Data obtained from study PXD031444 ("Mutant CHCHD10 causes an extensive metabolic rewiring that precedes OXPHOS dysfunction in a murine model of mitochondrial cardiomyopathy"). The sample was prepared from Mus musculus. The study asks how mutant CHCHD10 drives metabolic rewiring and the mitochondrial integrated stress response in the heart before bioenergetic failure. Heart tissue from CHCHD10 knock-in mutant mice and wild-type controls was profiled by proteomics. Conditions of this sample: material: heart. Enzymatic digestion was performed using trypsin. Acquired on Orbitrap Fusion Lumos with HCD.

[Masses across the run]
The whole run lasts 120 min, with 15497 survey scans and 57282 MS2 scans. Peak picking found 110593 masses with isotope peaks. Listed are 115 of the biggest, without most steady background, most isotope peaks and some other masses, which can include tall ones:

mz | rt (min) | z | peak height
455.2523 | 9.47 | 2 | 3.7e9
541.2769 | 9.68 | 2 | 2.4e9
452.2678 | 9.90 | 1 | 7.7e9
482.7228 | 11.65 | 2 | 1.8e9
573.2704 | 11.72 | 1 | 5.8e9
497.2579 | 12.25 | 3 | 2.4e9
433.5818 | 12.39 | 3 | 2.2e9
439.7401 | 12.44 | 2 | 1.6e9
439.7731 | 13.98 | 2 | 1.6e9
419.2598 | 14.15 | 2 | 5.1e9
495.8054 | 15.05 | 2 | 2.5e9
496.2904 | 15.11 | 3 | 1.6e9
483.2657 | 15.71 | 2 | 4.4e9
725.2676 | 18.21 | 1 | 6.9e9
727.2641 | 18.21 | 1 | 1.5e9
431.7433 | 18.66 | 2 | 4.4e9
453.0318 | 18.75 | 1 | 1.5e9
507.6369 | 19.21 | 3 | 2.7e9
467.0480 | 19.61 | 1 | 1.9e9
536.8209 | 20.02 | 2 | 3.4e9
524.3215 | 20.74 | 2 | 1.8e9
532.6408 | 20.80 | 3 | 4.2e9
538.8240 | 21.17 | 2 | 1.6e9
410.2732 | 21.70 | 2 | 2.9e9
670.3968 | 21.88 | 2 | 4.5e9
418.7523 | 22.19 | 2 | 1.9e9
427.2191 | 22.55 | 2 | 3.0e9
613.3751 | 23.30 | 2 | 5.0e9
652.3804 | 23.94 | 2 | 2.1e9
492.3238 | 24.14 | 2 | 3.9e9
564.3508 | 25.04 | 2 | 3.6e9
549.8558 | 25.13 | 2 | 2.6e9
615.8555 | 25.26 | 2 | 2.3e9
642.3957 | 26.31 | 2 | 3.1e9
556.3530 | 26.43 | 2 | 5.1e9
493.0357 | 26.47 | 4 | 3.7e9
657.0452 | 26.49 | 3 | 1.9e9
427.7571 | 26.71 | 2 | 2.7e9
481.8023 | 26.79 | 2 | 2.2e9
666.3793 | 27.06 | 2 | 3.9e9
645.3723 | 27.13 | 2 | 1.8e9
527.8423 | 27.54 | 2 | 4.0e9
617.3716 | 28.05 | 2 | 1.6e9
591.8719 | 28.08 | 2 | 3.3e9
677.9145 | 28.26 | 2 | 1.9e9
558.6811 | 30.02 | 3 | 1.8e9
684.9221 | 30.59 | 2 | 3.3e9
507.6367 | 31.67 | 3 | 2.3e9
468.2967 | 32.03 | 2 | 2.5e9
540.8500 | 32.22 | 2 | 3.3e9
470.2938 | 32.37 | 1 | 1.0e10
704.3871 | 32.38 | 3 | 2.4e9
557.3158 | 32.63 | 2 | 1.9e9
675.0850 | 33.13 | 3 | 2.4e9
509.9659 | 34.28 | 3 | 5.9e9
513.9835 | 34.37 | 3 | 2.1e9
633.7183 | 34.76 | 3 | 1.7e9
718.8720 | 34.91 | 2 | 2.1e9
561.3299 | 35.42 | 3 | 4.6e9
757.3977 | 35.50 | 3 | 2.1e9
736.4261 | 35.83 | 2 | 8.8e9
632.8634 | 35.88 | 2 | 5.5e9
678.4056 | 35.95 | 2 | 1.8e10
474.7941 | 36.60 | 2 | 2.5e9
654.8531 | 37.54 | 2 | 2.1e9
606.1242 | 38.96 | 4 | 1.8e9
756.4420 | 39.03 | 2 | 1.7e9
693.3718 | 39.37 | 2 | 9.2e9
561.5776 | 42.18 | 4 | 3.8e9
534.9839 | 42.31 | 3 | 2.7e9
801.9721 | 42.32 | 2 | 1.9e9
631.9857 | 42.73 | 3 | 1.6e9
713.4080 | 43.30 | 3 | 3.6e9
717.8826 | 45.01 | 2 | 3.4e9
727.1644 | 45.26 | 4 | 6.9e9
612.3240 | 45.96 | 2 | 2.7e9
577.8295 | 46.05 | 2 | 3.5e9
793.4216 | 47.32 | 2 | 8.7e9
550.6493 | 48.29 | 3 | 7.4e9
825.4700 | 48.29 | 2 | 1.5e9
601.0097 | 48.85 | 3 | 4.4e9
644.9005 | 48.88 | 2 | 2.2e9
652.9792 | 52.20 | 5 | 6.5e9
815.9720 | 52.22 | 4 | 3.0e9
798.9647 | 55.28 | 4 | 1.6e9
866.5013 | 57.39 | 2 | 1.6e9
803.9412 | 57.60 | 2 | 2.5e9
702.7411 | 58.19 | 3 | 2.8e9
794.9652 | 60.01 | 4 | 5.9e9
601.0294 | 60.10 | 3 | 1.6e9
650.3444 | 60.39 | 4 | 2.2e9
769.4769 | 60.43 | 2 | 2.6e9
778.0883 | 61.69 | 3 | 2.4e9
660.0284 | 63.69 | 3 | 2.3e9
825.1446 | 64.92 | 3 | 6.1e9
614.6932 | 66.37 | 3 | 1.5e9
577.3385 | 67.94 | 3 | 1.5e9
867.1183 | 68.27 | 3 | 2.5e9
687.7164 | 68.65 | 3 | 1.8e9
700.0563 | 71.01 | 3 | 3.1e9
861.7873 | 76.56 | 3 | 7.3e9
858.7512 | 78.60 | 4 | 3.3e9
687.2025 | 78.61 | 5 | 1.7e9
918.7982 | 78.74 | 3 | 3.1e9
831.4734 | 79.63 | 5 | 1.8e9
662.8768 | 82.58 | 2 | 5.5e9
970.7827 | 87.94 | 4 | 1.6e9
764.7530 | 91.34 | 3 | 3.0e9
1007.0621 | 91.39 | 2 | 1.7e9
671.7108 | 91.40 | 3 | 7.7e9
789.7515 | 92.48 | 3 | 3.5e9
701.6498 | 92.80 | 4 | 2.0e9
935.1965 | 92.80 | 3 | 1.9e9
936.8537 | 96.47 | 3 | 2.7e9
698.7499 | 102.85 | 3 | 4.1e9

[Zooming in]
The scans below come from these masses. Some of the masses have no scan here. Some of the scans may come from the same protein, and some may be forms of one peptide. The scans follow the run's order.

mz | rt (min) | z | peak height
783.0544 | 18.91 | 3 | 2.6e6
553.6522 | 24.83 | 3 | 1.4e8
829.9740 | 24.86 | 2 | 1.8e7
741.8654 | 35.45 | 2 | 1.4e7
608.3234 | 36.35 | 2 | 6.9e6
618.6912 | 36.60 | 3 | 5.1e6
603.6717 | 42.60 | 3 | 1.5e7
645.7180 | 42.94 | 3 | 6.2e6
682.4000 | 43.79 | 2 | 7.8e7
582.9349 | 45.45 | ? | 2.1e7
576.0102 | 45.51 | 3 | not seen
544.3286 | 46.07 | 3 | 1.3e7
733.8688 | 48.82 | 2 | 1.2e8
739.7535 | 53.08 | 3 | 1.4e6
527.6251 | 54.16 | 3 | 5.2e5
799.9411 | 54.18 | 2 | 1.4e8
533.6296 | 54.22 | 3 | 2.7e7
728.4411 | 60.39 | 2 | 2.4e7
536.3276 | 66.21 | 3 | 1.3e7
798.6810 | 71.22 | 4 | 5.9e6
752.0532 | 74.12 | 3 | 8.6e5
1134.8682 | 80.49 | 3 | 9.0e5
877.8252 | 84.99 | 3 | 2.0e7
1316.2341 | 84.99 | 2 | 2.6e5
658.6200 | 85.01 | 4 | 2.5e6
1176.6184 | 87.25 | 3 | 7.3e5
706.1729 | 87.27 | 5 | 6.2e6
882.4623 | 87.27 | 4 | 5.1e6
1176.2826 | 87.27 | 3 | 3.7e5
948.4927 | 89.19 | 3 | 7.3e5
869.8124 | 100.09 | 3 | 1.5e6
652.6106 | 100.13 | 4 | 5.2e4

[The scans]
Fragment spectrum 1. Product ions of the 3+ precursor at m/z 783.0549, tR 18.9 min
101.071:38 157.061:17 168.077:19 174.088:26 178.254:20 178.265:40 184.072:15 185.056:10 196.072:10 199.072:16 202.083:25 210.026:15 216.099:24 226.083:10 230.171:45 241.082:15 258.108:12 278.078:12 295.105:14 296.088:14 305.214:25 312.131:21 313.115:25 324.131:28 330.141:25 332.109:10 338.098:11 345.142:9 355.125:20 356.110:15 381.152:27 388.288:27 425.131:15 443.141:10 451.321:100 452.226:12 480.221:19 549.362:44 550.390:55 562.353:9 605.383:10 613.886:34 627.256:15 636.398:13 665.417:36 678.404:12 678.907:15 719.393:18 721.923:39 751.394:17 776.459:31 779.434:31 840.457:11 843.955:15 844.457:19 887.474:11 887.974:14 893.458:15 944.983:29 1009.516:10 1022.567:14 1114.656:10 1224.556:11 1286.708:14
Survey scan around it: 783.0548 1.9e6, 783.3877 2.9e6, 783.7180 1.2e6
Fragment ions: 451.32 = y1, 550.39 = y2, 665.42 = y3, 549.36 = y4^2+, 613.89 = y5^2+, 678.40 = y6^2+, 721.92 = y7^2+, 779.43 = y8^2+, 843.96 = y9^2+, 887.47 = y10^2+, 944.98 = y11^2+, 1009.52 = y12^2+, 202.08 = b2, 330.14 = b3, 184.07 = b2-H2O, 185.06 = b2-NH3, 312.13 = b3-H2O, 313.12 = b3-NH3, 174.09 = a2, 216.10 = int(SQ), 258.11 = int(QE), 332.11 = int(EDS), 345.14 = int(SQE), 562.35 = int(EK(tmtpro)), 101.07 = immonium Q, 305.21 = whole tag, 678.91 = y6^2+ isotope, 844.46 = y9^2+ isotope, 887.97 = y10^2+ isotope
Rank 1: NSQEDSEDSEEK(tmtpro)DVK(tmtpro)
Probability correct: 99%
Protein: Nuclear ubiquitous casein and cyclin-dependent kinase substrate 1 (Nucks1, Q80XU3)

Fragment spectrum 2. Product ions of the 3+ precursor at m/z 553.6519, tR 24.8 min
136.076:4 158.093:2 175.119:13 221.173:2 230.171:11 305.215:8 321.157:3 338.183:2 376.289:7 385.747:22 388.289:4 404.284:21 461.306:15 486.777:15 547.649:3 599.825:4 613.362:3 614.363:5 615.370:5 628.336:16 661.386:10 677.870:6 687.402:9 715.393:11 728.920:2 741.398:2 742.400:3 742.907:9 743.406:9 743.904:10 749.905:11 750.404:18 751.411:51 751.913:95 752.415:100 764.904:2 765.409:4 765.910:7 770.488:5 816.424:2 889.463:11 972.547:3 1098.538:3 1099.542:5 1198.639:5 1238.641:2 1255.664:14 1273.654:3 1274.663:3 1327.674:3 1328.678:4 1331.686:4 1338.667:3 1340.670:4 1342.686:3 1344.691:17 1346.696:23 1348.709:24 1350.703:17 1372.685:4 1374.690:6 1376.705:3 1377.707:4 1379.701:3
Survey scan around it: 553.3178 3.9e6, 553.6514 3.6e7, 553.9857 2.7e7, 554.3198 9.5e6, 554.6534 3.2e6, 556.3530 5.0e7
Fragment ions: 175.12 = y1, 338.18 = y2, 770.49 = y3, 385.75 = y3^2+, 972.55 = y5, 486.78 = y5^2+, 1198.64 = y7, 599.83 = y7^2+, 1255.66 = y8, 628.34 = y8^2+, 404.28 = b1, 461.31 = b2, 687.40 = b4, 889.46 = b6, 661.39 = b7^2+, 158.09 = y1-NH3, 321.16 = y2-NH3, 1238.64 = y8-NH3, 376.29 = a1, 547.65 = prec-H2O^3+, 136.08 = immonium Y, 305.22 = whole tag
Rank 1: (tmtpro)-VGPESDK(tmtpro)YR
Probability correct: 99%
Protein: Fibrinogen gamma chain (Fgg, Q8VCM7)

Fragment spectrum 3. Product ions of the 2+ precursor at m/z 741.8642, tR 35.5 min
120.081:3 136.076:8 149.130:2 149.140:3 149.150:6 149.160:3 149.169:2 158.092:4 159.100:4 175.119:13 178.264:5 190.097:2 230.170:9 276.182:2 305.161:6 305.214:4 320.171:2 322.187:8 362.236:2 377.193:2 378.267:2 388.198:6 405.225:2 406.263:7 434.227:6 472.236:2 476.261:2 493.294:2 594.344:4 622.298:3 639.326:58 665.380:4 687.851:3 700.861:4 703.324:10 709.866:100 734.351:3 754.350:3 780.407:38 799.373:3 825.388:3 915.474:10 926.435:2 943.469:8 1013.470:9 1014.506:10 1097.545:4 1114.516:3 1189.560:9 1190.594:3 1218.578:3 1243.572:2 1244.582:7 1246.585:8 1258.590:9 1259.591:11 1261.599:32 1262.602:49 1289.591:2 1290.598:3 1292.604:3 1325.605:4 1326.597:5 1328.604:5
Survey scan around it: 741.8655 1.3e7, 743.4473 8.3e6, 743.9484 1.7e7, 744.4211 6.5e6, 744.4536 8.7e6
Fragment ions: 175.12 = y1, 322.19 = y2, 703.32 = y5, 406.26 = b1, 493.29 = b2, 594.34 = b3, 665.38 = b4, 780.41 = b5, 943.47 = b6, 1014.51 = b7, 158.09 = y1-NH3, 305.16 = y2-NH3, 405.23 = y3-CH4SO, 476.26 = y4-CH4SO, 639.33 = y5-CH4SO, 754.35 = y6-CH4SO, 825.39 = y7-CH4SO, 926.44 = y8-CH4SO, 1013.47 = y9-CH4SO, 1097.55 = b8-CH4SO, 1290.60 = b9-H2O, 378.27 = a1, 915.47 = a6, 709.87 = prec-CH4SO^2+, 120.08 = immonium F, 136.08 = immonium Y, 305.21 = whole tag
Rank 1: (tmtpro)-TSTADYAM(ox)FR
Probability correct: 99%
Protein: Fibrinogen gamma chain (Fgg, Q8VCM7)

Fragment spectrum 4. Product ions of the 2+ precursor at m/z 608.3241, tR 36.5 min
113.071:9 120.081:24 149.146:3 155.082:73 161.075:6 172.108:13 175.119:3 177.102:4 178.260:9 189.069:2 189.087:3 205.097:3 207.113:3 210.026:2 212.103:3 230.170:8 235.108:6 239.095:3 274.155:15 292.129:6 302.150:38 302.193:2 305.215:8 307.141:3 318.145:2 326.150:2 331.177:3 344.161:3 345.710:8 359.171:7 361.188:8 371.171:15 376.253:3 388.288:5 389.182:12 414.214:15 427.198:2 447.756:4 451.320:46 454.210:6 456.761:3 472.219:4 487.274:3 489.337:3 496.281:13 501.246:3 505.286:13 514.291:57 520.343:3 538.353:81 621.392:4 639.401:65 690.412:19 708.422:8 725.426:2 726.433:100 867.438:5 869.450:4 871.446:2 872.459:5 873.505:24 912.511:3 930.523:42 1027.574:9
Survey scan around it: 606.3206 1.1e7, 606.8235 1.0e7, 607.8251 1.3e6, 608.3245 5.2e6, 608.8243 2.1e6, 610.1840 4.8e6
Fragment ions: 451.32 = y1, 538.35 = y2, 639.40 = y3, 726.43 = y4, 873.51 = y5, 930.52 = y6, 1027.57 = y7, 514.29 = y7^2+, 189.07 = b2, 520.34 = y2-H2O, 621.39 = y3-H2O, 708.42 = y4-H2O, 912.51 = y6-H2O, 456.76 = y6-H2O^2+, 505.29 = y7-H2O^2+, 161.08 = a2, 155.08 = int(PG), 177.10 = int(GF-CO), 189.09 = int(ST), 205.10 = int(GF), 207.11 = int(FS-CO), 235.11 = int(FS), 292.13 = int(GFS), 302.15 = int(PGF), 389.18 = int(PGFS), 120.08 = immonium F, 305.22 = whole tag
Rank 1: GMPGFSTSK(tmtpro)
Probability correct: 99%
Protein: Isovaleryl-CoA dehydrogenase, mitochondrial (Ivd, Q9JHI5)

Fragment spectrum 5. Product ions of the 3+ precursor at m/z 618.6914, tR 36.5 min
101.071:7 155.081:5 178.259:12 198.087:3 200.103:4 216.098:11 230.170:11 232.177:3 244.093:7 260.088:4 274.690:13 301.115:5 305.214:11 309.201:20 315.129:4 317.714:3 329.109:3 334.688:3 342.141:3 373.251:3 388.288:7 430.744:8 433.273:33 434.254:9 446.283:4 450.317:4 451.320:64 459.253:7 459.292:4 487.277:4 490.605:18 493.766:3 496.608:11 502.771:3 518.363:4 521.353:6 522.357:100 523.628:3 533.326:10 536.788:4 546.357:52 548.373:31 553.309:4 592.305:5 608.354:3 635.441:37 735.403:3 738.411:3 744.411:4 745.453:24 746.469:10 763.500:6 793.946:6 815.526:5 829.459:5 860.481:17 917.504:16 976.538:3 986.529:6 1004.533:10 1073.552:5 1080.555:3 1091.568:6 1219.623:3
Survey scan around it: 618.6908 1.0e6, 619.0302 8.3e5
Fragment ions: 451.32 = y1, 522.36 = y2, 635.44 = y3, 763.50 = y4, 433.27 = b1, 546.36 = b2, 745.45 = b4, 860.48 = b5, 917.50 = b6, 1004.53 = b7, 1091.57 = b8, 1219.62 = b9, 746.47 = y4-NH3, 986.53 = b7-H2O, 1073.55 = b8-H2O, 518.36 = a2, 976.54 = a7, 198.09 = int(SQ-H2O), 200.10 = int(AQ), 216.10 = int(SQ), 244.09 = int(QD), 260.09 = int(DGS), 301.12 = int(QDG), 315.13 = int(AQD), 101.07 = immonium Q, 305.21 = whole tag
Rank 1: (tmtpro)-QIAQDGSSQLAK(tmtpro)
Probability correct: 99%
Protein: Rab-interacting lysosomal protein (Rilp, Q5ND29)

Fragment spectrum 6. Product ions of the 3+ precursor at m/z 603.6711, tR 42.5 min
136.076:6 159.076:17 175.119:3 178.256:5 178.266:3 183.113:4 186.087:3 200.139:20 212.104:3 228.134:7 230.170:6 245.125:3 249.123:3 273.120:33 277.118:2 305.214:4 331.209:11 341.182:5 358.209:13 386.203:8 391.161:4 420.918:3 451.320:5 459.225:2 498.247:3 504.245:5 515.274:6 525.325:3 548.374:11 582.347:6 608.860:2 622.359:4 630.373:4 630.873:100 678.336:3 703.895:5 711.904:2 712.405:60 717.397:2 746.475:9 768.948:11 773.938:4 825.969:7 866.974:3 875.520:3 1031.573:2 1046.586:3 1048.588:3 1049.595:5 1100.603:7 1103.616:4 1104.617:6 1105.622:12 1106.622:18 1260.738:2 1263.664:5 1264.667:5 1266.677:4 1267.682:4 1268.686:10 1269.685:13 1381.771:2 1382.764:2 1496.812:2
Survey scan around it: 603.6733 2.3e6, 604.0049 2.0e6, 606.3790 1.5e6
Fragment ions: 451.32 = y1, 548.37 = y2, 746.48 = y4, 525.33 = y6^2+, 582.35 = y7^2+, 1260.74 = y8, 630.87 = y8^2+, 712.41 = y9^2+, 768.95 = y10^2+, 825.97 = y11^2+, 159.08 = b2, 273.12 = b3, 386.20 = b4, 622.36 = y8-NH3^2+, 703.90 = y9-NH3^2+, 245.13 = a3, 358.21 = a4, 186.09 = int(AN), 200.14 = int(NI-CO), 212.10 = int(PN), 228.13 = int(NI), 515.27 = int(PNFR), 136.08 = immonium Y, 305.21 = whole tag
Rank 1: SANIYPNFRPTPK(tmtpro)
Probability correct: 99%
Protein: NADH dehydrogenase [ubiquinone] 1 beta subcomplex subunit 4 (Ndufb4, Q9CQC7)

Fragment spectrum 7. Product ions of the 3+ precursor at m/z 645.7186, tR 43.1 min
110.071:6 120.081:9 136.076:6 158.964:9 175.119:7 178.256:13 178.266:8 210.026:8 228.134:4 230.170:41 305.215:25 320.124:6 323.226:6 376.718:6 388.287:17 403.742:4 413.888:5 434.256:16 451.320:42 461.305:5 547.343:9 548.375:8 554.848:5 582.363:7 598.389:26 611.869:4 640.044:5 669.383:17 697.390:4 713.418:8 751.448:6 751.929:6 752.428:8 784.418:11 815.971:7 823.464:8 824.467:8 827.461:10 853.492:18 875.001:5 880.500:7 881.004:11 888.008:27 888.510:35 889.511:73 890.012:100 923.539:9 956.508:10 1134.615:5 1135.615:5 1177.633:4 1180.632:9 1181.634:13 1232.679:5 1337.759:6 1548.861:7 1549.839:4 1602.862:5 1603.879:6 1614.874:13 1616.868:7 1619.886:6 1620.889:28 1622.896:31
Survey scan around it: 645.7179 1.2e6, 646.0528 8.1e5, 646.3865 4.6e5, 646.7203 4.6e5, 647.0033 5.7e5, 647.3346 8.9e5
Fragment ions: 451.32 = y1, 598.39 = y2, 713.42 = y3, 827.46 = y4, 956.51 = y5, 751.45 = y7^2+, 434.26 = b1, 547.34 = b2, 554.85 = b4^2+, 611.87 = b5^2+, 1337.76 = b6, 669.38 = b6^2+, 640.04 = prec-NH3^3+, 120.08 = immonium F, 305.22 = whole tag
Rank 1: (tmtpro)-EIK(tmtpro)ENDFK(tmtpro)
Probability correct: 99%
Protein: Asporin (Aspn, Q99MQ4)

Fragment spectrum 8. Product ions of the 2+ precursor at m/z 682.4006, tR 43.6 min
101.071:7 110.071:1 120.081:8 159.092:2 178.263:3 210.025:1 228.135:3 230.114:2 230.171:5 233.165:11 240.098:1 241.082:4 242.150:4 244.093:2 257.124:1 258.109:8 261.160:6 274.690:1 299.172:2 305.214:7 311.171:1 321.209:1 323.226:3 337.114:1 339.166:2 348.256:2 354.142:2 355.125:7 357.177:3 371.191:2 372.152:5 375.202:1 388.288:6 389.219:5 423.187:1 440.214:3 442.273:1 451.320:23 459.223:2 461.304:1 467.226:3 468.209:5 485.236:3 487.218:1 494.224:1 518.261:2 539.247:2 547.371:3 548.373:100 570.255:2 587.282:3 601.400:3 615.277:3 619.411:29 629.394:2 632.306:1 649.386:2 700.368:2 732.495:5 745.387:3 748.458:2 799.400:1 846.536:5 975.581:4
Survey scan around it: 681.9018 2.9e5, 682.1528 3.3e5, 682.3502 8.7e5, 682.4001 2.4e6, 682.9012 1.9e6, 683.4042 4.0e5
Fragment ions: 451.32 = y1, 548.37 = y2, 619.41 = y3, 732.50 = y4, 846.54 = y5, 975.58 = y6, 261.16 = b2, 389.22 = b3, 518.26 = b4, 632.31 = b5, 745.39 = b6, 601.40 = y3-H2O, 615.28 = b5-NH3, 799.40 = b7-NH3, 233.17 = a2, 228.14 = int(NL), 230.11 = int(QE-CO), 240.10 = int(QE-H2O), 242.15 = int(LQ), 244.09 = int(EN), 258.11 = int(QE), 299.17 = int(NLA), 339.17 = int(ENL-H2O), 354.14 = int(QEN-H2O), 357.18 = int(ENL), 371.19 = int(LQE), 372.15 = int(QEN), 485.24 = int(LQEN), 101.07 = immonium Q, 120.08 = immonium F, 305.21 = whole tag
Rank 1: FLQENLAPK(tmtpro)
Probability correct: 99%
Protein: Isovaleryl-CoA dehydrogenase, mitochondrial (Ivd, Q9JHI5)

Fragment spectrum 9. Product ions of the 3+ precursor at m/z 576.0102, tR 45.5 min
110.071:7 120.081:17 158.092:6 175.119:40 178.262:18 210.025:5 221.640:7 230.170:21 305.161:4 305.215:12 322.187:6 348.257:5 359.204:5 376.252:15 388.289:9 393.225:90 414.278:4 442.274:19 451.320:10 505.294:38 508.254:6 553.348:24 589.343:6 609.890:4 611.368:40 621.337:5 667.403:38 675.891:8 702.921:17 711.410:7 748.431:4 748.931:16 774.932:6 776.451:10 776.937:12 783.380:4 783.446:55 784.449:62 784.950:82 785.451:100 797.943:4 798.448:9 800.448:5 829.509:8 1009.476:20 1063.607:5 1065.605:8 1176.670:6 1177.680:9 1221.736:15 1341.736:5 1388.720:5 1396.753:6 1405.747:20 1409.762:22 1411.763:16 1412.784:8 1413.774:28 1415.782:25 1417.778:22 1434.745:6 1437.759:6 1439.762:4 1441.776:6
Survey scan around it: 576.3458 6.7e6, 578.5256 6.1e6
Fragment ions: 175.12 = y1, 322.19 = y2, 393.23 = y3, 508.25 = y4, 621.34 = y5, 1221.74 = y8, 611.37 = y8^2+, 675.89 = y9^2+, 376.25 = b1, 505.29 = b2, 553.35 = b5^2+, 609.89 = b6^2+, 667.40 = b7^2+, 702.92 = b8^2+, 776.45 = b9^2+, 158.09 = y1-NH3, 305.16 = y2-NH3, 348.26 = a1, 829.51 = int(PAK(tmtpro)ID), 120.08 = immonium F, 305.22 = whole tag
Rank 1: (tmtpro)-AEPAK(tmtpro)IDAFR
Probability correct: 99%
Protein: Phosphoglycerate kinase 1 (Pgk1, P09411)

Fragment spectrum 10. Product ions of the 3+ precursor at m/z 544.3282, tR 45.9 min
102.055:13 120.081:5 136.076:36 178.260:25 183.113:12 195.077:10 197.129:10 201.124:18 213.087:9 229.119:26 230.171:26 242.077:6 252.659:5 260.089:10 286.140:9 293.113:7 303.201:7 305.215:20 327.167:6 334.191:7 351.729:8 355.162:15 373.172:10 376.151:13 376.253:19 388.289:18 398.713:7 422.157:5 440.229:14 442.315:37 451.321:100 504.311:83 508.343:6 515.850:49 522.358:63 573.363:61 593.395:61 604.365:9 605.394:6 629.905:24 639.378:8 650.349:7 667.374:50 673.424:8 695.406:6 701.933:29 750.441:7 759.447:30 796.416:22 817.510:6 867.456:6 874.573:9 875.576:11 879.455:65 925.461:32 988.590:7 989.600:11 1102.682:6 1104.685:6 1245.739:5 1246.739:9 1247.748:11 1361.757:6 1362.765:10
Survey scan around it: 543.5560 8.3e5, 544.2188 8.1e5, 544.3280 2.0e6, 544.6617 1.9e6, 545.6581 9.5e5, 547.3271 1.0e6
Fragment ions: 451.32 = y1, 442.32 = y2^2+, 515.85 = y3^2+, 573.36 = y4^2+, 629.91 = y5^2+, 673.42 = y6^2+, 701.93 = y7^2+, 759.45 = y8^2+, 229.12 = b2, 286.14 = b3, 373.17 = b4, 750.44 = y8-H2O^2+, 355.16 = b4-H2O, 201.12 = a2, 242.08 = int(DGS-H2O), 260.09 = int(DGS), 695.41 = int(DFK(tmtpro)), 120.08 = immonium F, 305.22 = whole tag
Rank 1: IDGSLDFK(tmtpro)K(tmtpro)
Probability correct: 99%
Protein: Fibrinogen gamma chain (Fgg, Q8VCM7)

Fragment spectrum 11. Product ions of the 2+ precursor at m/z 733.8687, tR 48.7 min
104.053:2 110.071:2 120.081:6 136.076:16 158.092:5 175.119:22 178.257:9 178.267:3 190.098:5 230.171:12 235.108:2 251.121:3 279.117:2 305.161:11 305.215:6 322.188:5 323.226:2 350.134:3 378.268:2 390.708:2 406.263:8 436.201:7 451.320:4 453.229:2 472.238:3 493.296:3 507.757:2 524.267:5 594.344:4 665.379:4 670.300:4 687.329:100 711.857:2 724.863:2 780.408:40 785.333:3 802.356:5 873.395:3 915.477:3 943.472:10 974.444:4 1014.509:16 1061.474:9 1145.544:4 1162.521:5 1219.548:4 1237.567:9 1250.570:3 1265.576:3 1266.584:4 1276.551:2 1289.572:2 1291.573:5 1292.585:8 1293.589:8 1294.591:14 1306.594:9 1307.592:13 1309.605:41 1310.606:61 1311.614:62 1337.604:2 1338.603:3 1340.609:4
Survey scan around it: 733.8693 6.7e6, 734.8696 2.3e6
Relative to scan 3, this peptide measures about 15.99 Da lighter. The peaks in common include scan 3's b2, b3, b4, b5, b6, b7, y1 and y2. Moved by the same mass: scan 3's y5 to 687.33.
Fragment ions: 175.12 = y1, 322.19 = y2, 453.23 = y3, 524.27 = y4, 687.33 = y5, 802.36 = y6, 873.40 = y7, 974.44 = y8, 1061.47 = y9, 406.26 = b1, 493.30 = b2, 594.34 = b3, 665.38 = b4, 780.41 = b5, 943.47 = b6, 1014.51 = b7, 1145.54 = b8, 158.09 = y1-NH3, 305.16 = y2-NH3, 436.20 = y3-NH3, 670.30 = y5-NH3, 785.33 = y6-NH3, 378.27 = a1, 915.48 = a6, 724.86 = prec-H2O^2+, 235.11 = int(YA), 251.12 = int(MF-CO), 279.12 = int(MF), 350.13 = int(ADY), 104.05 = immonium M, 120.08 = immonium F, 136.08 = immonium Y, 305.22 = whole tag
Rank 1: (tmtpro)-TSTADYAMFR
Probability correct: 99%
Protein: Fibrinogen gamma chain (Fgg, Q8VCM7)

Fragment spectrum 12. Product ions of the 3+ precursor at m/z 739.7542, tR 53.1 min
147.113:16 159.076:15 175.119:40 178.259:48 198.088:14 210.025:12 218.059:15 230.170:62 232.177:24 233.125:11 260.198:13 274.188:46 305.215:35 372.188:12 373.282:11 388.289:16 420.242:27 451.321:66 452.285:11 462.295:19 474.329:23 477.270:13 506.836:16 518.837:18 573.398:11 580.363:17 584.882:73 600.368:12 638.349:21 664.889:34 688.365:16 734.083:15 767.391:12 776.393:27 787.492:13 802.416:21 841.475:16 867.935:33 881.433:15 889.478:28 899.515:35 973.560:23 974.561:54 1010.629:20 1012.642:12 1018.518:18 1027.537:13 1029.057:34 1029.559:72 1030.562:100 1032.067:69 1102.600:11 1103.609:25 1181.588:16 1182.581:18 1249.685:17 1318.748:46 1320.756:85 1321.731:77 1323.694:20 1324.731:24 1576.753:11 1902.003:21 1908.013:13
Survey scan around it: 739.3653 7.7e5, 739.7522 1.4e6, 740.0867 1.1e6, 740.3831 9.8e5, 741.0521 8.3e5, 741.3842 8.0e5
Fragment ions: 175.12 = y1, 274.19 = y2, 776.39 = y8, 889.48 = y9, 1018.52 = y10, 1181.59 = y11, 899.52 = y14^2+, 420.24 = b1, 462.30 = b3^2+, 518.84 = b4^2+, 600.37 = b5^2+, 664.89 = b6^2+, 734.08 = prec-NH3^3+, 305.22 = whole tag
Rank 1: (tmtpro)-DAK(tmtpro)LYEIGAGTSEVR
Probability correct: 99%
Protein: Isovaleryl-CoA dehydrogenase, mitochondrial (Ivd, Q9JHI5)

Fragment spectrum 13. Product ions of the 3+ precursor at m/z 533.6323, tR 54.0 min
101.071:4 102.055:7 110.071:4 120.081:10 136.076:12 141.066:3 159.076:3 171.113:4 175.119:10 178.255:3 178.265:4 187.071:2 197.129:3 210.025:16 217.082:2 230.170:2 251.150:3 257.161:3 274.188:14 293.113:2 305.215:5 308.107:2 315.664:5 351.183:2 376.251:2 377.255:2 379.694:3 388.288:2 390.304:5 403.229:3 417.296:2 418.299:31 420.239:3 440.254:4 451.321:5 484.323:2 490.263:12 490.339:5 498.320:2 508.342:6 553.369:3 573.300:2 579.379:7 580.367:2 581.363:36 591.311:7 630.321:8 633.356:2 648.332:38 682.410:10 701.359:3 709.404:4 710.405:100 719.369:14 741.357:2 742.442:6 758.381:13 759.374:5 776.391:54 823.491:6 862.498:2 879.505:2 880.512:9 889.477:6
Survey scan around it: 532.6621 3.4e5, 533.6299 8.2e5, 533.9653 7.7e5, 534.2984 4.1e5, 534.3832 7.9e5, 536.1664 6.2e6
Compared with scan 12, this peptide measures about 618.37 Da lighter. The peaks in common include that scan's y1, y2, y8 and y9.
Fragment ions: 175.12 = y1, 274.19 = y2, 403.23 = y3, 490.26 = y4, 591.31 = y5, 648.33 = y6, 719.37 = y7, 776.39 = y8, 889.48 = y9, 418.30 = b1, 581.36 = b2, 710.41 = b3, 823.49 = b4, 880.51 = b5, 257.16 = y2-NH3, 573.30 = y5-H2O, 630.32 = y6-H2O, 315.66 = y6-H2O^2+, 701.36 = y7-H2O, 351.18 = y7-H2O^2+, 758.38 = y8-H2O, 379.69 = y8-H2O^2+, 862.50 = b5-H2O, 390.30 = a1, 553.37 = a2, 682.41 = a3, 141.07 = int(GT-H2O), 159.08 = int(GT), 171.11 = int(IG), 217.08 = int(SE), 293.11 = int(YE), 102.06 = immonium E, 136.08 = immonium Y, 305.22 = whole tag
Rank 1: (tmtpro)-LYEIGAGTSEVR
Probability correct: 90%
Protein: Isovaleryl-CoA dehydrogenase, mitochondrial (Ivd, Q9JHI5)

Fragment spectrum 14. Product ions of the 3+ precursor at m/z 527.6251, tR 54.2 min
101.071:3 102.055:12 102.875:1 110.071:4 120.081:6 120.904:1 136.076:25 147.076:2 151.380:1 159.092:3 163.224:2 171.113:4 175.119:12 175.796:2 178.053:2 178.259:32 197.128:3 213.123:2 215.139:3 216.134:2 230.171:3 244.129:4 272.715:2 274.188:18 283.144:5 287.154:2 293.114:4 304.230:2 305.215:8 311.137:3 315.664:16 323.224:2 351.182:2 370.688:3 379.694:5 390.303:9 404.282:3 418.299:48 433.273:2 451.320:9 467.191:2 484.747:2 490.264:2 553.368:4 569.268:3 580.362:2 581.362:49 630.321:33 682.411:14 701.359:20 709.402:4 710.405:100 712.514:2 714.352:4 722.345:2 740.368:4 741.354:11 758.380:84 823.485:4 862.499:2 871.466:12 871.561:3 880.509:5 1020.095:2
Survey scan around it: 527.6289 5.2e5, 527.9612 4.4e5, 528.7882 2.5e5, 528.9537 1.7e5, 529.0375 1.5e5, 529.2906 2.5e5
Against scan 13, the neutral mass is about 18.02 Da lighter. The peaks in common include that scan's b1, b2, b3, b4, b5, y1, y2 and y4. Moved by the same mass: that scan's y6 to 630.32, y7 to 701.36, y8 to 758.38, y9 to 871.47.
Fragment ions: 175.12 = y1, 274.19 = y2, 490.26 = y4, 287.15 = y5^2+, 630.32 = y6, 315.66 = y6^2+, 701.36 = y7, 351.18 = y7^2+, 758.38 = y8, 379.69 = y8^2+, 871.47 = y9, 418.30 = b1, 581.36 = b2, 710.41 = b3, 823.49 = b4, 880.51 = b5, 740.37 = y8-H2O, 741.35 = y8-NH3, 370.69 = y8-H2O^2+, 862.50 = b5-H2O, 390.30 = a1, 553.37 = a2, 682.41 = a3, 171.11 = int(IG), 293.11 = int(YE), 102.06 = immonium E, 136.08 = immonium Y, 305.22 = whole tag
Rank 1: (tmtpro)-LYEIGAGT(-h2o)SEVR
Probability correct: 80%
Protein: Isovaleryl-CoA dehydrogenase, mitochondrial (Ivd, Q9JHI5), if the peptide is right

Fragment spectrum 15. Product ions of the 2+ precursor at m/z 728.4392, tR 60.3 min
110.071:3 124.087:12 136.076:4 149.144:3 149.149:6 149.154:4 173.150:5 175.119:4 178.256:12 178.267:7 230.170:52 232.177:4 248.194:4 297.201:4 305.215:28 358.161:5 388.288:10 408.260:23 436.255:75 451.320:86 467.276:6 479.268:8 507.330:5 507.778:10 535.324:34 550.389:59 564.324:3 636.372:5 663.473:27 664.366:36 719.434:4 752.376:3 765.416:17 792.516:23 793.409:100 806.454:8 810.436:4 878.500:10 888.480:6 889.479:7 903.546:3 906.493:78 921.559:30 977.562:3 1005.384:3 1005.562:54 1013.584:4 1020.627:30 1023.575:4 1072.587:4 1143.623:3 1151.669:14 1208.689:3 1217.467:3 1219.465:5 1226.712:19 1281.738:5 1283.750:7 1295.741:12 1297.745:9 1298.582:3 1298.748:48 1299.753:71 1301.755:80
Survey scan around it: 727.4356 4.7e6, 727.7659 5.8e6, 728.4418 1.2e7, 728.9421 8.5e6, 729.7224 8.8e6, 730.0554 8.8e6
Fragment ions: 451.32 = y1, 550.39 = y2, 663.47 = y3, 792.52 = y4, 921.56 = y5, 1020.63 = y6, 436.26 = b1, 535.32 = b2, 664.37 = b3, 793.41 = b4, 906.49 = b5, 1005.56 = b6, 903.55 = y5-H2O, 888.48 = b5-H2O, 408.26 = a1, 507.33 = a2, 636.37 = a3, 765.42 = a4, 878.50 = a5, 977.56 = a6, 719.43 = prec-H2O^2+, 358.16 = int(VEE), 305.22 = whole tag
Rank 1: (tmtpro)-MVEEIVK(tmtpro)
Probability correct: 99%
Protein: Fibrinogen gamma chain (Fgg, Q8VCM7)

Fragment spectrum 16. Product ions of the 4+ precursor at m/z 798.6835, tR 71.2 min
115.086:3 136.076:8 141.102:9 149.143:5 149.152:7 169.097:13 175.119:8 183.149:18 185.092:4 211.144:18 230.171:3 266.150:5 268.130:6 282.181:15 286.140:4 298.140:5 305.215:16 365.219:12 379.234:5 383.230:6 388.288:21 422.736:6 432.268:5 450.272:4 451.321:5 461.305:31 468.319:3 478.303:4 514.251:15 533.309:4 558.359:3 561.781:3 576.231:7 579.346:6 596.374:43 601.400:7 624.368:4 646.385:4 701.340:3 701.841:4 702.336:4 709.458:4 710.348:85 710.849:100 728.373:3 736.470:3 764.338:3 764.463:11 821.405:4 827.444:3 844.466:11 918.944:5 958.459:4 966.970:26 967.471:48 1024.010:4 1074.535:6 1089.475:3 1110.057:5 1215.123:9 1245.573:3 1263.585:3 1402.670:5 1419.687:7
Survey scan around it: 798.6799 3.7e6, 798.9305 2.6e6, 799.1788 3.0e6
Fragment ions: 175.12 = y1, 432.27 = y3, 844.47 = y7, 422.74 = y7^2+, 561.78 = y9^2+, 1419.69 = y12, 710.35 = y12^2+, 966.97 = y17^2+, 596.37 = b2, 764.46 = b4, 728.37 = y6-NH3, 827.44 = y7-NH3, 1402.67 = y12-NH3, 701.34 = y12-H2O^2+, 701.84 = y12-NH3^2+, 958.46 = y17-NH3^2+, 579.35 = b2-NH3, 736.47 = a4, 266.15 = int(PAP), 268.13 = int(PST-H2O), 282.18 = int(APL), 286.14 = int(PST), 298.14 = int(PAE), 379.23 = int(PAPL), 383.23 = int(PLAT), 450.27 = int(PAPLA), 514.25 = int(PSTLD), 576.23 = int(PAEYD), 601.40 = int(K(tmtpro)PA), 136.08 = immonium Y, 305.22 = whole tag, 702.34 = y12-NH3^2+ isotope, 710.85 = y12^2+ isotope, 967.47 = y17^2+ isotope
Rank 1: YK(tmtpro)PAPLATLPSTLDPAEYDVSPETRR
Probability correct: 90%
Protein: NADH dehydrogenase [ubiquinone] 1 beta subcomplex subunit 4 (Ndufb4, Q9CQC7)

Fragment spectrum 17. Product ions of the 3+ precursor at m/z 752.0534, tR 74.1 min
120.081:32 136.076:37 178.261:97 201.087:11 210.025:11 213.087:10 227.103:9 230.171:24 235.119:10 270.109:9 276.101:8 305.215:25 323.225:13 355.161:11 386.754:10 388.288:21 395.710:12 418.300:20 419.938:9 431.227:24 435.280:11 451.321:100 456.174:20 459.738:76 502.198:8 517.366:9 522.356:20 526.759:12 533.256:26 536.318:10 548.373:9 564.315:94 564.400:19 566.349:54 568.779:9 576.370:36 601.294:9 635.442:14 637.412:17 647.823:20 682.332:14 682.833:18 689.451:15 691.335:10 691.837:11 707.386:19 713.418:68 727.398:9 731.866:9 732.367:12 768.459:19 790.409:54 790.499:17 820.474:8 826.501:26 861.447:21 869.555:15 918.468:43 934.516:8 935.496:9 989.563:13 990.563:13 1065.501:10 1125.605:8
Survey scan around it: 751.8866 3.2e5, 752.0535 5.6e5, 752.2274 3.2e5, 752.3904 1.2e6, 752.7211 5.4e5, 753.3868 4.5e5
Fragment ions: 451.32 = y1, 566.35 = y2, 713.42 = y3, 826.50 = y4, 989.56 = y5, 564.32 = b3, 790.41 = b5, 861.45 = b6, 918.47 = b7, 1065.50 = b8, 536.32 = a3, 276.10 = int(AGM(ox)), 355.16 = int(GAPE), 502.20 = int(PEAGM(ox)), 120.08 = immonium F, 136.08 = immonium Y, 305.22 = whole tag, 990.56 = y5 isotope
Rank 1: (tmtpro)-MGAPEAGM(ox)AEYLFDK(tmtpro)
Probability correct: 99%
Protein: Ferritin heavy chain (Fth1, P09528)

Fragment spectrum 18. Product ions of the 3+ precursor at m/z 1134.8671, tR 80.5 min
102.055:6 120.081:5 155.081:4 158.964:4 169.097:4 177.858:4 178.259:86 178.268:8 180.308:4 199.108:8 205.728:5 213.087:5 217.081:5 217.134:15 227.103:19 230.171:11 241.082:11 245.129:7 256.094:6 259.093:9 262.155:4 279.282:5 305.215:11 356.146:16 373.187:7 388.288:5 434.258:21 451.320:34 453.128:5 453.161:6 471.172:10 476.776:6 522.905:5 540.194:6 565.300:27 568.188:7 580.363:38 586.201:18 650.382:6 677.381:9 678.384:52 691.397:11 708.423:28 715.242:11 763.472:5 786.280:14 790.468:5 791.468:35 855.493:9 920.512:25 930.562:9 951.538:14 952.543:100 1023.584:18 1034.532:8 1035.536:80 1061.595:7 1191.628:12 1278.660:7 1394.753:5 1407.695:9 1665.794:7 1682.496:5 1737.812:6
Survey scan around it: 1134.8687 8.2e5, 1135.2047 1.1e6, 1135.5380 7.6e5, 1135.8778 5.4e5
Fragment ions: 451.32 = y1, 580.36 = y2, 708.42 = y3, 855.49 = y4, 952.54 = y5, 476.78 = y5^2+, 1023.58 = y6, 1737.81 = y12, 434.26 = b1, 565.30 = b2, 678.38 = b3, 791.47 = b4, 920.51 = b5, 1035.54 = b6, 1191.63 = b8, 1278.66 = b9, 1407.70 = b10, 1665.79 = b12, 691.40 = y3-NH3, 650.38 = a3, 763.47 = a4, 169.10 = int(AP), 199.11 = int(EP-CO), 217.08 = int(SE), 217.13 = int(PF-CO), 227.10 = int(EP), 241.08 = int(EE-H2O), 245.13 = int(PF), 259.09 = int(EE), 356.15 = int(EEP), 373.19 = int(PFQ), 471.17 = int(PEED), 586.20 = int(PEEDD), 715.24 = int(PEEDDE), 102.06 = immonium E, 120.08 = immonium F, 305.22 = whole tag
Rank 1: (tmtpro)-EMLLEDVGSEEEPEEDDEAPFQEK(tmtpro)
Probability correct: 99%
Protein: Nuclear ubiquitous casein and cyclin-dependent kinase substrate 1 (Nucks1, Q80XU3)

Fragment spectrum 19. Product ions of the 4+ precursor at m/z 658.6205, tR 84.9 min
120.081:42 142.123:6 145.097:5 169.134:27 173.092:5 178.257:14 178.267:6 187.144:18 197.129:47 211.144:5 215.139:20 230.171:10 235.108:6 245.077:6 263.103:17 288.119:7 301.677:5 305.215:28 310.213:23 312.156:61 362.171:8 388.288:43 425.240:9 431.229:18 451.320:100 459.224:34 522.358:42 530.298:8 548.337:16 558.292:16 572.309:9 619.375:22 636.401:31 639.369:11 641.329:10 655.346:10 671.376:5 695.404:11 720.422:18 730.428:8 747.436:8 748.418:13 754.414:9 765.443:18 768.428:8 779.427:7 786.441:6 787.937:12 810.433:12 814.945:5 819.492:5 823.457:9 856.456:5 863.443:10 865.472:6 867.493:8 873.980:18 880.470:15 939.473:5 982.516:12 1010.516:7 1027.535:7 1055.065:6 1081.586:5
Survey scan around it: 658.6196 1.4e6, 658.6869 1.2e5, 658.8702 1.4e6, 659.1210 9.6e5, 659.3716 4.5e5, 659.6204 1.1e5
Fragment ions: 451.32 = y1, 522.36 = y2, 636.40 = y3, 765.44 = y4, 880.47 = y5, 1027.54 = y6, 730.43 = y7^2+, 787.94 = y8^2+, 823.46 = y9^2+, 873.98 = y10^2+, 215.14 = b2, 639.37 = b6, 786.44 = b7, 619.38 = y3-NH3, 747.44 = y4-H2O, 748.42 = y4-NH3, 863.44 = y5-NH3, 1010.52 = y6-NH3, 779.43 = y8-NH3^2+, 814.95 = y9-NH3^2+, 865.47 = y10-NH3^2+, 197.13 = b2-H2O, 310.21 = b3-H2O, 768.43 = b7-H2O, 867.49 = b8-H2O, 187.14 = a2, 145.10 = int(TA-CO), 173.09 = int(TA), 211.14 = int(LP), 235.11 = int(DF-CO), 245.08 = int(DE), 263.10 = int(DF), 288.12 = int(TAD), 312.16 = int(PVD), 362.17 = int(VDF), 425.24 = int(LPVD), 459.22 = int(PVDF), 548.34 = int(DK(tmtpro)), 558.29 = int(PVDFV), 695.40 = int(DK(tmtpro)F), 720.42 = int(TADK(tmtpro)), 810.43 = int(DK(tmtpro)FD), 120.08 = immonium F, 305.22 = whole tag
Rank 1: ITLPVDFVTADK(tmtpro)FDENAK(tmtpro)
Probability correct: 99%
Protein: Phosphoglycerate kinase 1 (Pgk1, P09411)

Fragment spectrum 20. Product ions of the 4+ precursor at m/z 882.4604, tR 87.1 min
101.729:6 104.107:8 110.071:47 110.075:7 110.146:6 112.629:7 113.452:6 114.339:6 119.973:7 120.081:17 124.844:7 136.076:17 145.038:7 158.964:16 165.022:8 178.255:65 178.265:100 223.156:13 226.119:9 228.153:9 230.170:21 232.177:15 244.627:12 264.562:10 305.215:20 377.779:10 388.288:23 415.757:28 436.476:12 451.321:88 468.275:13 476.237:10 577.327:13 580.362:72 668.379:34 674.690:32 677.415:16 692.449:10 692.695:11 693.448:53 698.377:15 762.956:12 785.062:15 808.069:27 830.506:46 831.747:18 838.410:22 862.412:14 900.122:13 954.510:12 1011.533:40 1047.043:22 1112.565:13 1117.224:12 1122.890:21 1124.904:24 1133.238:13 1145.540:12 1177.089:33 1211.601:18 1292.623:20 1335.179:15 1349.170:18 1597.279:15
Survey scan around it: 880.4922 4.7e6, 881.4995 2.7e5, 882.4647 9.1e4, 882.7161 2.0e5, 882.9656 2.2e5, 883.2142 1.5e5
Fragment ions: 451.32 = y1, 580.36 = y2, 693.45 = y3, 830.51 = y4, 415.76 = y4^2+, 668.38 = b6^2+, 954.51 = b11^2+, 1011.53 = b12^2+, 674.69 = b12^3+, 1047.04 = b13^2+, 1112.57 = b14^2+, 1177.09 = b15^2+, 785.06 = b15^3+, 838.41 = b16^3+, 1292.62 = b17^2+, 1349.17 = b18^2+, 1145.54 = y17-NH3^2+, 110.07 = immonium H, 305.22 = whole tag
Rank 1: (tmtpro)-K(tmtpro)PDRDDWESGLNAMEC(cam)ALHLEK(tmtpro)
Probability correct: 99%
Protein: Ferritin heavy chain (Fth1, P09528)

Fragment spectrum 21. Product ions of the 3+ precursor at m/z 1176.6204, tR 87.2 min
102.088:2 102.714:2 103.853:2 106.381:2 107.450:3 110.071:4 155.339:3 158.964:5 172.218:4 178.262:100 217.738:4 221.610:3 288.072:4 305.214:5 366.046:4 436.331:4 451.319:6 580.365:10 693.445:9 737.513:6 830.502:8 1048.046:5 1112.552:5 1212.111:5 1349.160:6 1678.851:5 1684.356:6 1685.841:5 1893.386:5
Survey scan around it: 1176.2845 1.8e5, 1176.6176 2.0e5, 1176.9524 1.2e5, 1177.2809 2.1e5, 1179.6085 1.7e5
Fragment ions: 451.32 = y1, 580.37 = y2, 693.45 = y3, 830.50 = y4, 737.51 = b1, 1349.16 = b18^2+, 110.07 = immonium H, 305.21 = whole tag
Rank 1: (tmtpro)-K(tmtpro)PDRDDWESGLNAMEC(cam)ALHLEK(tmtpro) selected as M+1
Probability correct: 90%
Protein: Ferritin heavy chain (Fth1, P09528)

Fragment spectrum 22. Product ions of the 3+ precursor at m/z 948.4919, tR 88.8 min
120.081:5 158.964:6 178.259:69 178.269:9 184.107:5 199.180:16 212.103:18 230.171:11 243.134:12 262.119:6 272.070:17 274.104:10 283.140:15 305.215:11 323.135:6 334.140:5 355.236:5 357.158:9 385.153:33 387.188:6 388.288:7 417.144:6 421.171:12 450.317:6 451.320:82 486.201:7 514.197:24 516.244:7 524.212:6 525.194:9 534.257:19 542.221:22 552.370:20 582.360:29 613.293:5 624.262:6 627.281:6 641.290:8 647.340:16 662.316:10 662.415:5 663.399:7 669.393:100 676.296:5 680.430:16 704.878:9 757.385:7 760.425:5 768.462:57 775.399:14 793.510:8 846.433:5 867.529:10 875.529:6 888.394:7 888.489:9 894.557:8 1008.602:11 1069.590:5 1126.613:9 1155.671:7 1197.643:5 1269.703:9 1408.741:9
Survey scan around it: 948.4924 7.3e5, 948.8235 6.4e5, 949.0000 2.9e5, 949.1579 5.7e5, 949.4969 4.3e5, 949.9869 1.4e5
Fragment ions: 451.32 = y1, 582.36 = y2, 669.39 = y3, 768.46 = y4, 867.53 = y5, 1069.59 = y7, 1126.61 = y8, 1197.64 = y9, 1408.74 = y11, 704.88 = y11^2+, 647.34 = b6, 760.43 = b7, 888.49 = b9, 199.18 = a2, 274.10 = int(SGE), 283.14 = int(PNA), 334.14 = int(GEF), 355.24 = int(IGAL), 387.19 = int(ISGE), 421.17 = int(SGEF), 542.22 = int(PNAGSD), 120.08 = immonium F, 305.22 = whole tag
Rank 1: LISGEFIGALAM(ox)SEPNAGSDVVSMK(tmtpro)
Probability correct: 99%
Protein: Isovaleryl-CoA dehydrogenase, mitochondrial (Ivd, Q9JHI5)

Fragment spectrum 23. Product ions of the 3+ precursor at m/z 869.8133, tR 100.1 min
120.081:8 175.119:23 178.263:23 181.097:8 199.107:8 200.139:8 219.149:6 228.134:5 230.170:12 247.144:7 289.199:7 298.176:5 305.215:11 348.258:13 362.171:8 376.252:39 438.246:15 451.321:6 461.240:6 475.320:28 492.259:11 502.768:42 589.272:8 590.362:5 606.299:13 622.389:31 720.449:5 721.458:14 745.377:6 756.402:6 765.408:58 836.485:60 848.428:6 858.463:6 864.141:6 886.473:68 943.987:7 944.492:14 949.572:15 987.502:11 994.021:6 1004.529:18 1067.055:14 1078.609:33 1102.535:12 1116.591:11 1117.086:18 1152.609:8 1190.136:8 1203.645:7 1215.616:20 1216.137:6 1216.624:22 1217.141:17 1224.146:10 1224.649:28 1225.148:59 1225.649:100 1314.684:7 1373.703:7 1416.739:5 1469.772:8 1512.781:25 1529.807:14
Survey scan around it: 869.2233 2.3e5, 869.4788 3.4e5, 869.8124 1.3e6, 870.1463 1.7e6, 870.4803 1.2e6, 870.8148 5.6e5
Fragment ions: 175.12 = y1, 492.26 = y4, 606.30 = y5, 438.25 = y7^2+, 1004.53 = y8, 502.77 = y8^2+, 1529.81 = y13, 765.41 = y13^2+, 886.47 = y15^2+, 943.99 = y16^2+, 1067.06 = y18^2+, 1116.59 = y19^2+, 376.25 = b1, 475.32 = b2, 622.39 = b3, 721.46 = b4, 836.49 = b5, 949.57 = b6, 1078.61 = b7, 589.27 = y5-NH3, 745.38 = y6-NH3, 858.46 = y7-NH3, 987.50 = y8-NH3, 1102.54 = y9-NH3, 1215.62 = y10-NH3, 1314.68 = y11-NH3, 1512.78 = y13-NH3, 756.40 = y13-H2O^2+, 348.26 = a1, 864.14 = prec-NH3^3+, 181.10 = int(PT-H2O), 199.11 = int(PT), 219.15 = int(VF-CO), 247.14 = int(VF), 298.18 = int(PTV), 362.17 = int(FVD), 461.24 = int(VFVD), 120.08 = immonium F, 305.22 = whole tag, 944.49 = y16^2+ isotope, 1117.09 = y19^2+ isotope, 1216.62 = y10-NH3 isotope
Rank 1: (tmtpro)-AVFVDLEPTVIDEIRNGPYR
Probability correct: 99%
Protein: Tubulin alpha-4A chain (Tuba4a, P68368)

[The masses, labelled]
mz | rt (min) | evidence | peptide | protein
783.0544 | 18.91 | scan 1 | NSQEDSEDSEEK(tmtpro)DVK(tmtpro) | Nucks1
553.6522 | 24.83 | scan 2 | (tmtpro)-VGPESDK(tmtpro)YR | Fgg
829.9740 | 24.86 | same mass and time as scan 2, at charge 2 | (tmtpro)-VGPESDK(tmtpro)YR | Fgg
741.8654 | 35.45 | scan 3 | (tmtpro)-TSTADYAM(ox)FR | Fgg
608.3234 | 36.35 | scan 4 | GMPGFSTSK(tmtpro) | Ivd
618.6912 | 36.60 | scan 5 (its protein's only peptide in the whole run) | (tmtpro)-QIAQDGSSQLAK(tmtpro) | Rilp (rests on one peptide)
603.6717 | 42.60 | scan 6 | SANIYPNFRPTPK(tmtpro) | Ndufb4
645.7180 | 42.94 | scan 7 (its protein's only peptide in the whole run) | (tmtpro)-EIK(tmtpro)ENDFK(tmtpro) | Aspn (rests on one peptide)
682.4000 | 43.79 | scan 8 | FLQENLAPK(tmtpro) | Ivd
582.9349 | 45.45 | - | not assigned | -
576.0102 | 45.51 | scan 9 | (tmtpro)-AEPAK(tmtpro)IDAFR | Pgk1
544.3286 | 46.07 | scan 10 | IDGSLDFK(tmtpro)K(tmtpro) | Fgg
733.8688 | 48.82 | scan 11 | (tmtpro)-TSTADYAMFR | Fgg
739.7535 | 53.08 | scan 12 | (tmtpro)-DAK(tmtpro)LYEIGAGTSEVR | Ivd
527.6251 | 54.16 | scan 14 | (tmtpro)-LYEIGAGT(-h2o)SEVR (uncertain) | Ivd, if the peptide is right
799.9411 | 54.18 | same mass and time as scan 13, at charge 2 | (tmtpro)-LYEIGAGTSEVR | Ivd
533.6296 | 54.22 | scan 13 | (tmtpro)-LYEIGAGTSEVR | Ivd
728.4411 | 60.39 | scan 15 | (tmtpro)-MVEEIVK(tmtpro) | Fgg
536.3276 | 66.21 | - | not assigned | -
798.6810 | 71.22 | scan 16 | YK(tmtpro)PAPLATLPSTLDPAEYDVSPETRR | Ndufb4
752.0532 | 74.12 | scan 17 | (tmtpro)-MGAPEAGM(ox)AEYLFDK(tmtpro) | Fth1
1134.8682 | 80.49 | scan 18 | (tmtpro)-EMLLEDVGSEEEPEEDDEAPFQEK(tmtpro) | Nucks1
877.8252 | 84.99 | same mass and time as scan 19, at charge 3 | ITLPVDFVTADK(tmtpro)FDENAK(tmtpro) | Pgk1
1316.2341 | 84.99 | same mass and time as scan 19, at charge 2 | ITLPVDFVTADK(tmtpro)FDENAK(tmtpro) | Pgk1
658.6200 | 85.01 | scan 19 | ITLPVDFVTADK(tmtpro)FDENAK(tmtpro) | Pgk1
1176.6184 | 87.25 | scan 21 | (tmtpro)-K(tmtpro)PDRDDWESGLNAMEC(cam)ALHLEK(tmtpro) selected as M+1 | Fth1
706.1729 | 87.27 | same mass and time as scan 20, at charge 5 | (tmtpro)-K(tmtpro)PDRDDWESGLNAMEC(cam)ALHLEK(tmtpro) | Fth1
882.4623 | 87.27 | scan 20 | (tmtpro)-K(tmtpro)PDRDDWESGLNAMEC(cam)ALHLEK(tmtpro) | Fth1
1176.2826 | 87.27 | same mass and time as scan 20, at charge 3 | (tmtpro)-K(tmtpro)PDRDDWESGLNAMEC(cam)ALHLEK(tmtpro) | Fth1
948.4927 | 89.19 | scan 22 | LISGEFIGALAM(ox)SEPNAGSDVVSMK(tmtpro) | Ivd
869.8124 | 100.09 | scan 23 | (tmtpro)-AVFVDLEPTVIDEIRNGPYR | Tuba4a
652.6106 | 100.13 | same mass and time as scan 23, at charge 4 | (tmtpro)-AVFVDLEPTVIDEIRNGPYR | Tuba4a

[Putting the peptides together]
- Scans 1 and 18: 2 peptides of Nuclear ubiquitous casein and cyclin-dependent kinase substrate 1 (Nucks1, Q80XU3). These scans cover residues 53-67 and 105-128 of its 234 residues.
- Scans 2, 3, 10, 11 and 15: 4 peptides of Fibrinogen gamma chain (Fgg, Q8VCM7). These scans cover residues 114-120, 223-231 and 282-300 of its 436 residues.
- Scans 4, 8, 12, 13 and 22: 5 peptides of Isovaleryl-CoA dehydrogenase, mitochondrial (Ivd, Q9JHI5). These scans cover residues 57-65, 154-178, 231-239 and 397-411 of its 424 residues. Scan 14 may belong here too.
- Scans 6 and 16: 2 peptides of NADH dehydrogenase [ubiquinone] 1 beta subcomplex subunit 4 (Ndufb4, Q9CQC7). These scans cover residues 6-31 and 73-85 of its 129 residues.
- Scans 9 and 19: 2 peptides of Phosphoglycerate kinase 1 (Pgk1, P09411). These scans cover residues 142-151 and 280-297 of its 417 residues.
- Scans 17, 20 and 21: 2 peptides of Ferritin heavy chain (Fth1, P09528). These scans cover residues 88-109 and 159-173 of its 182 residues.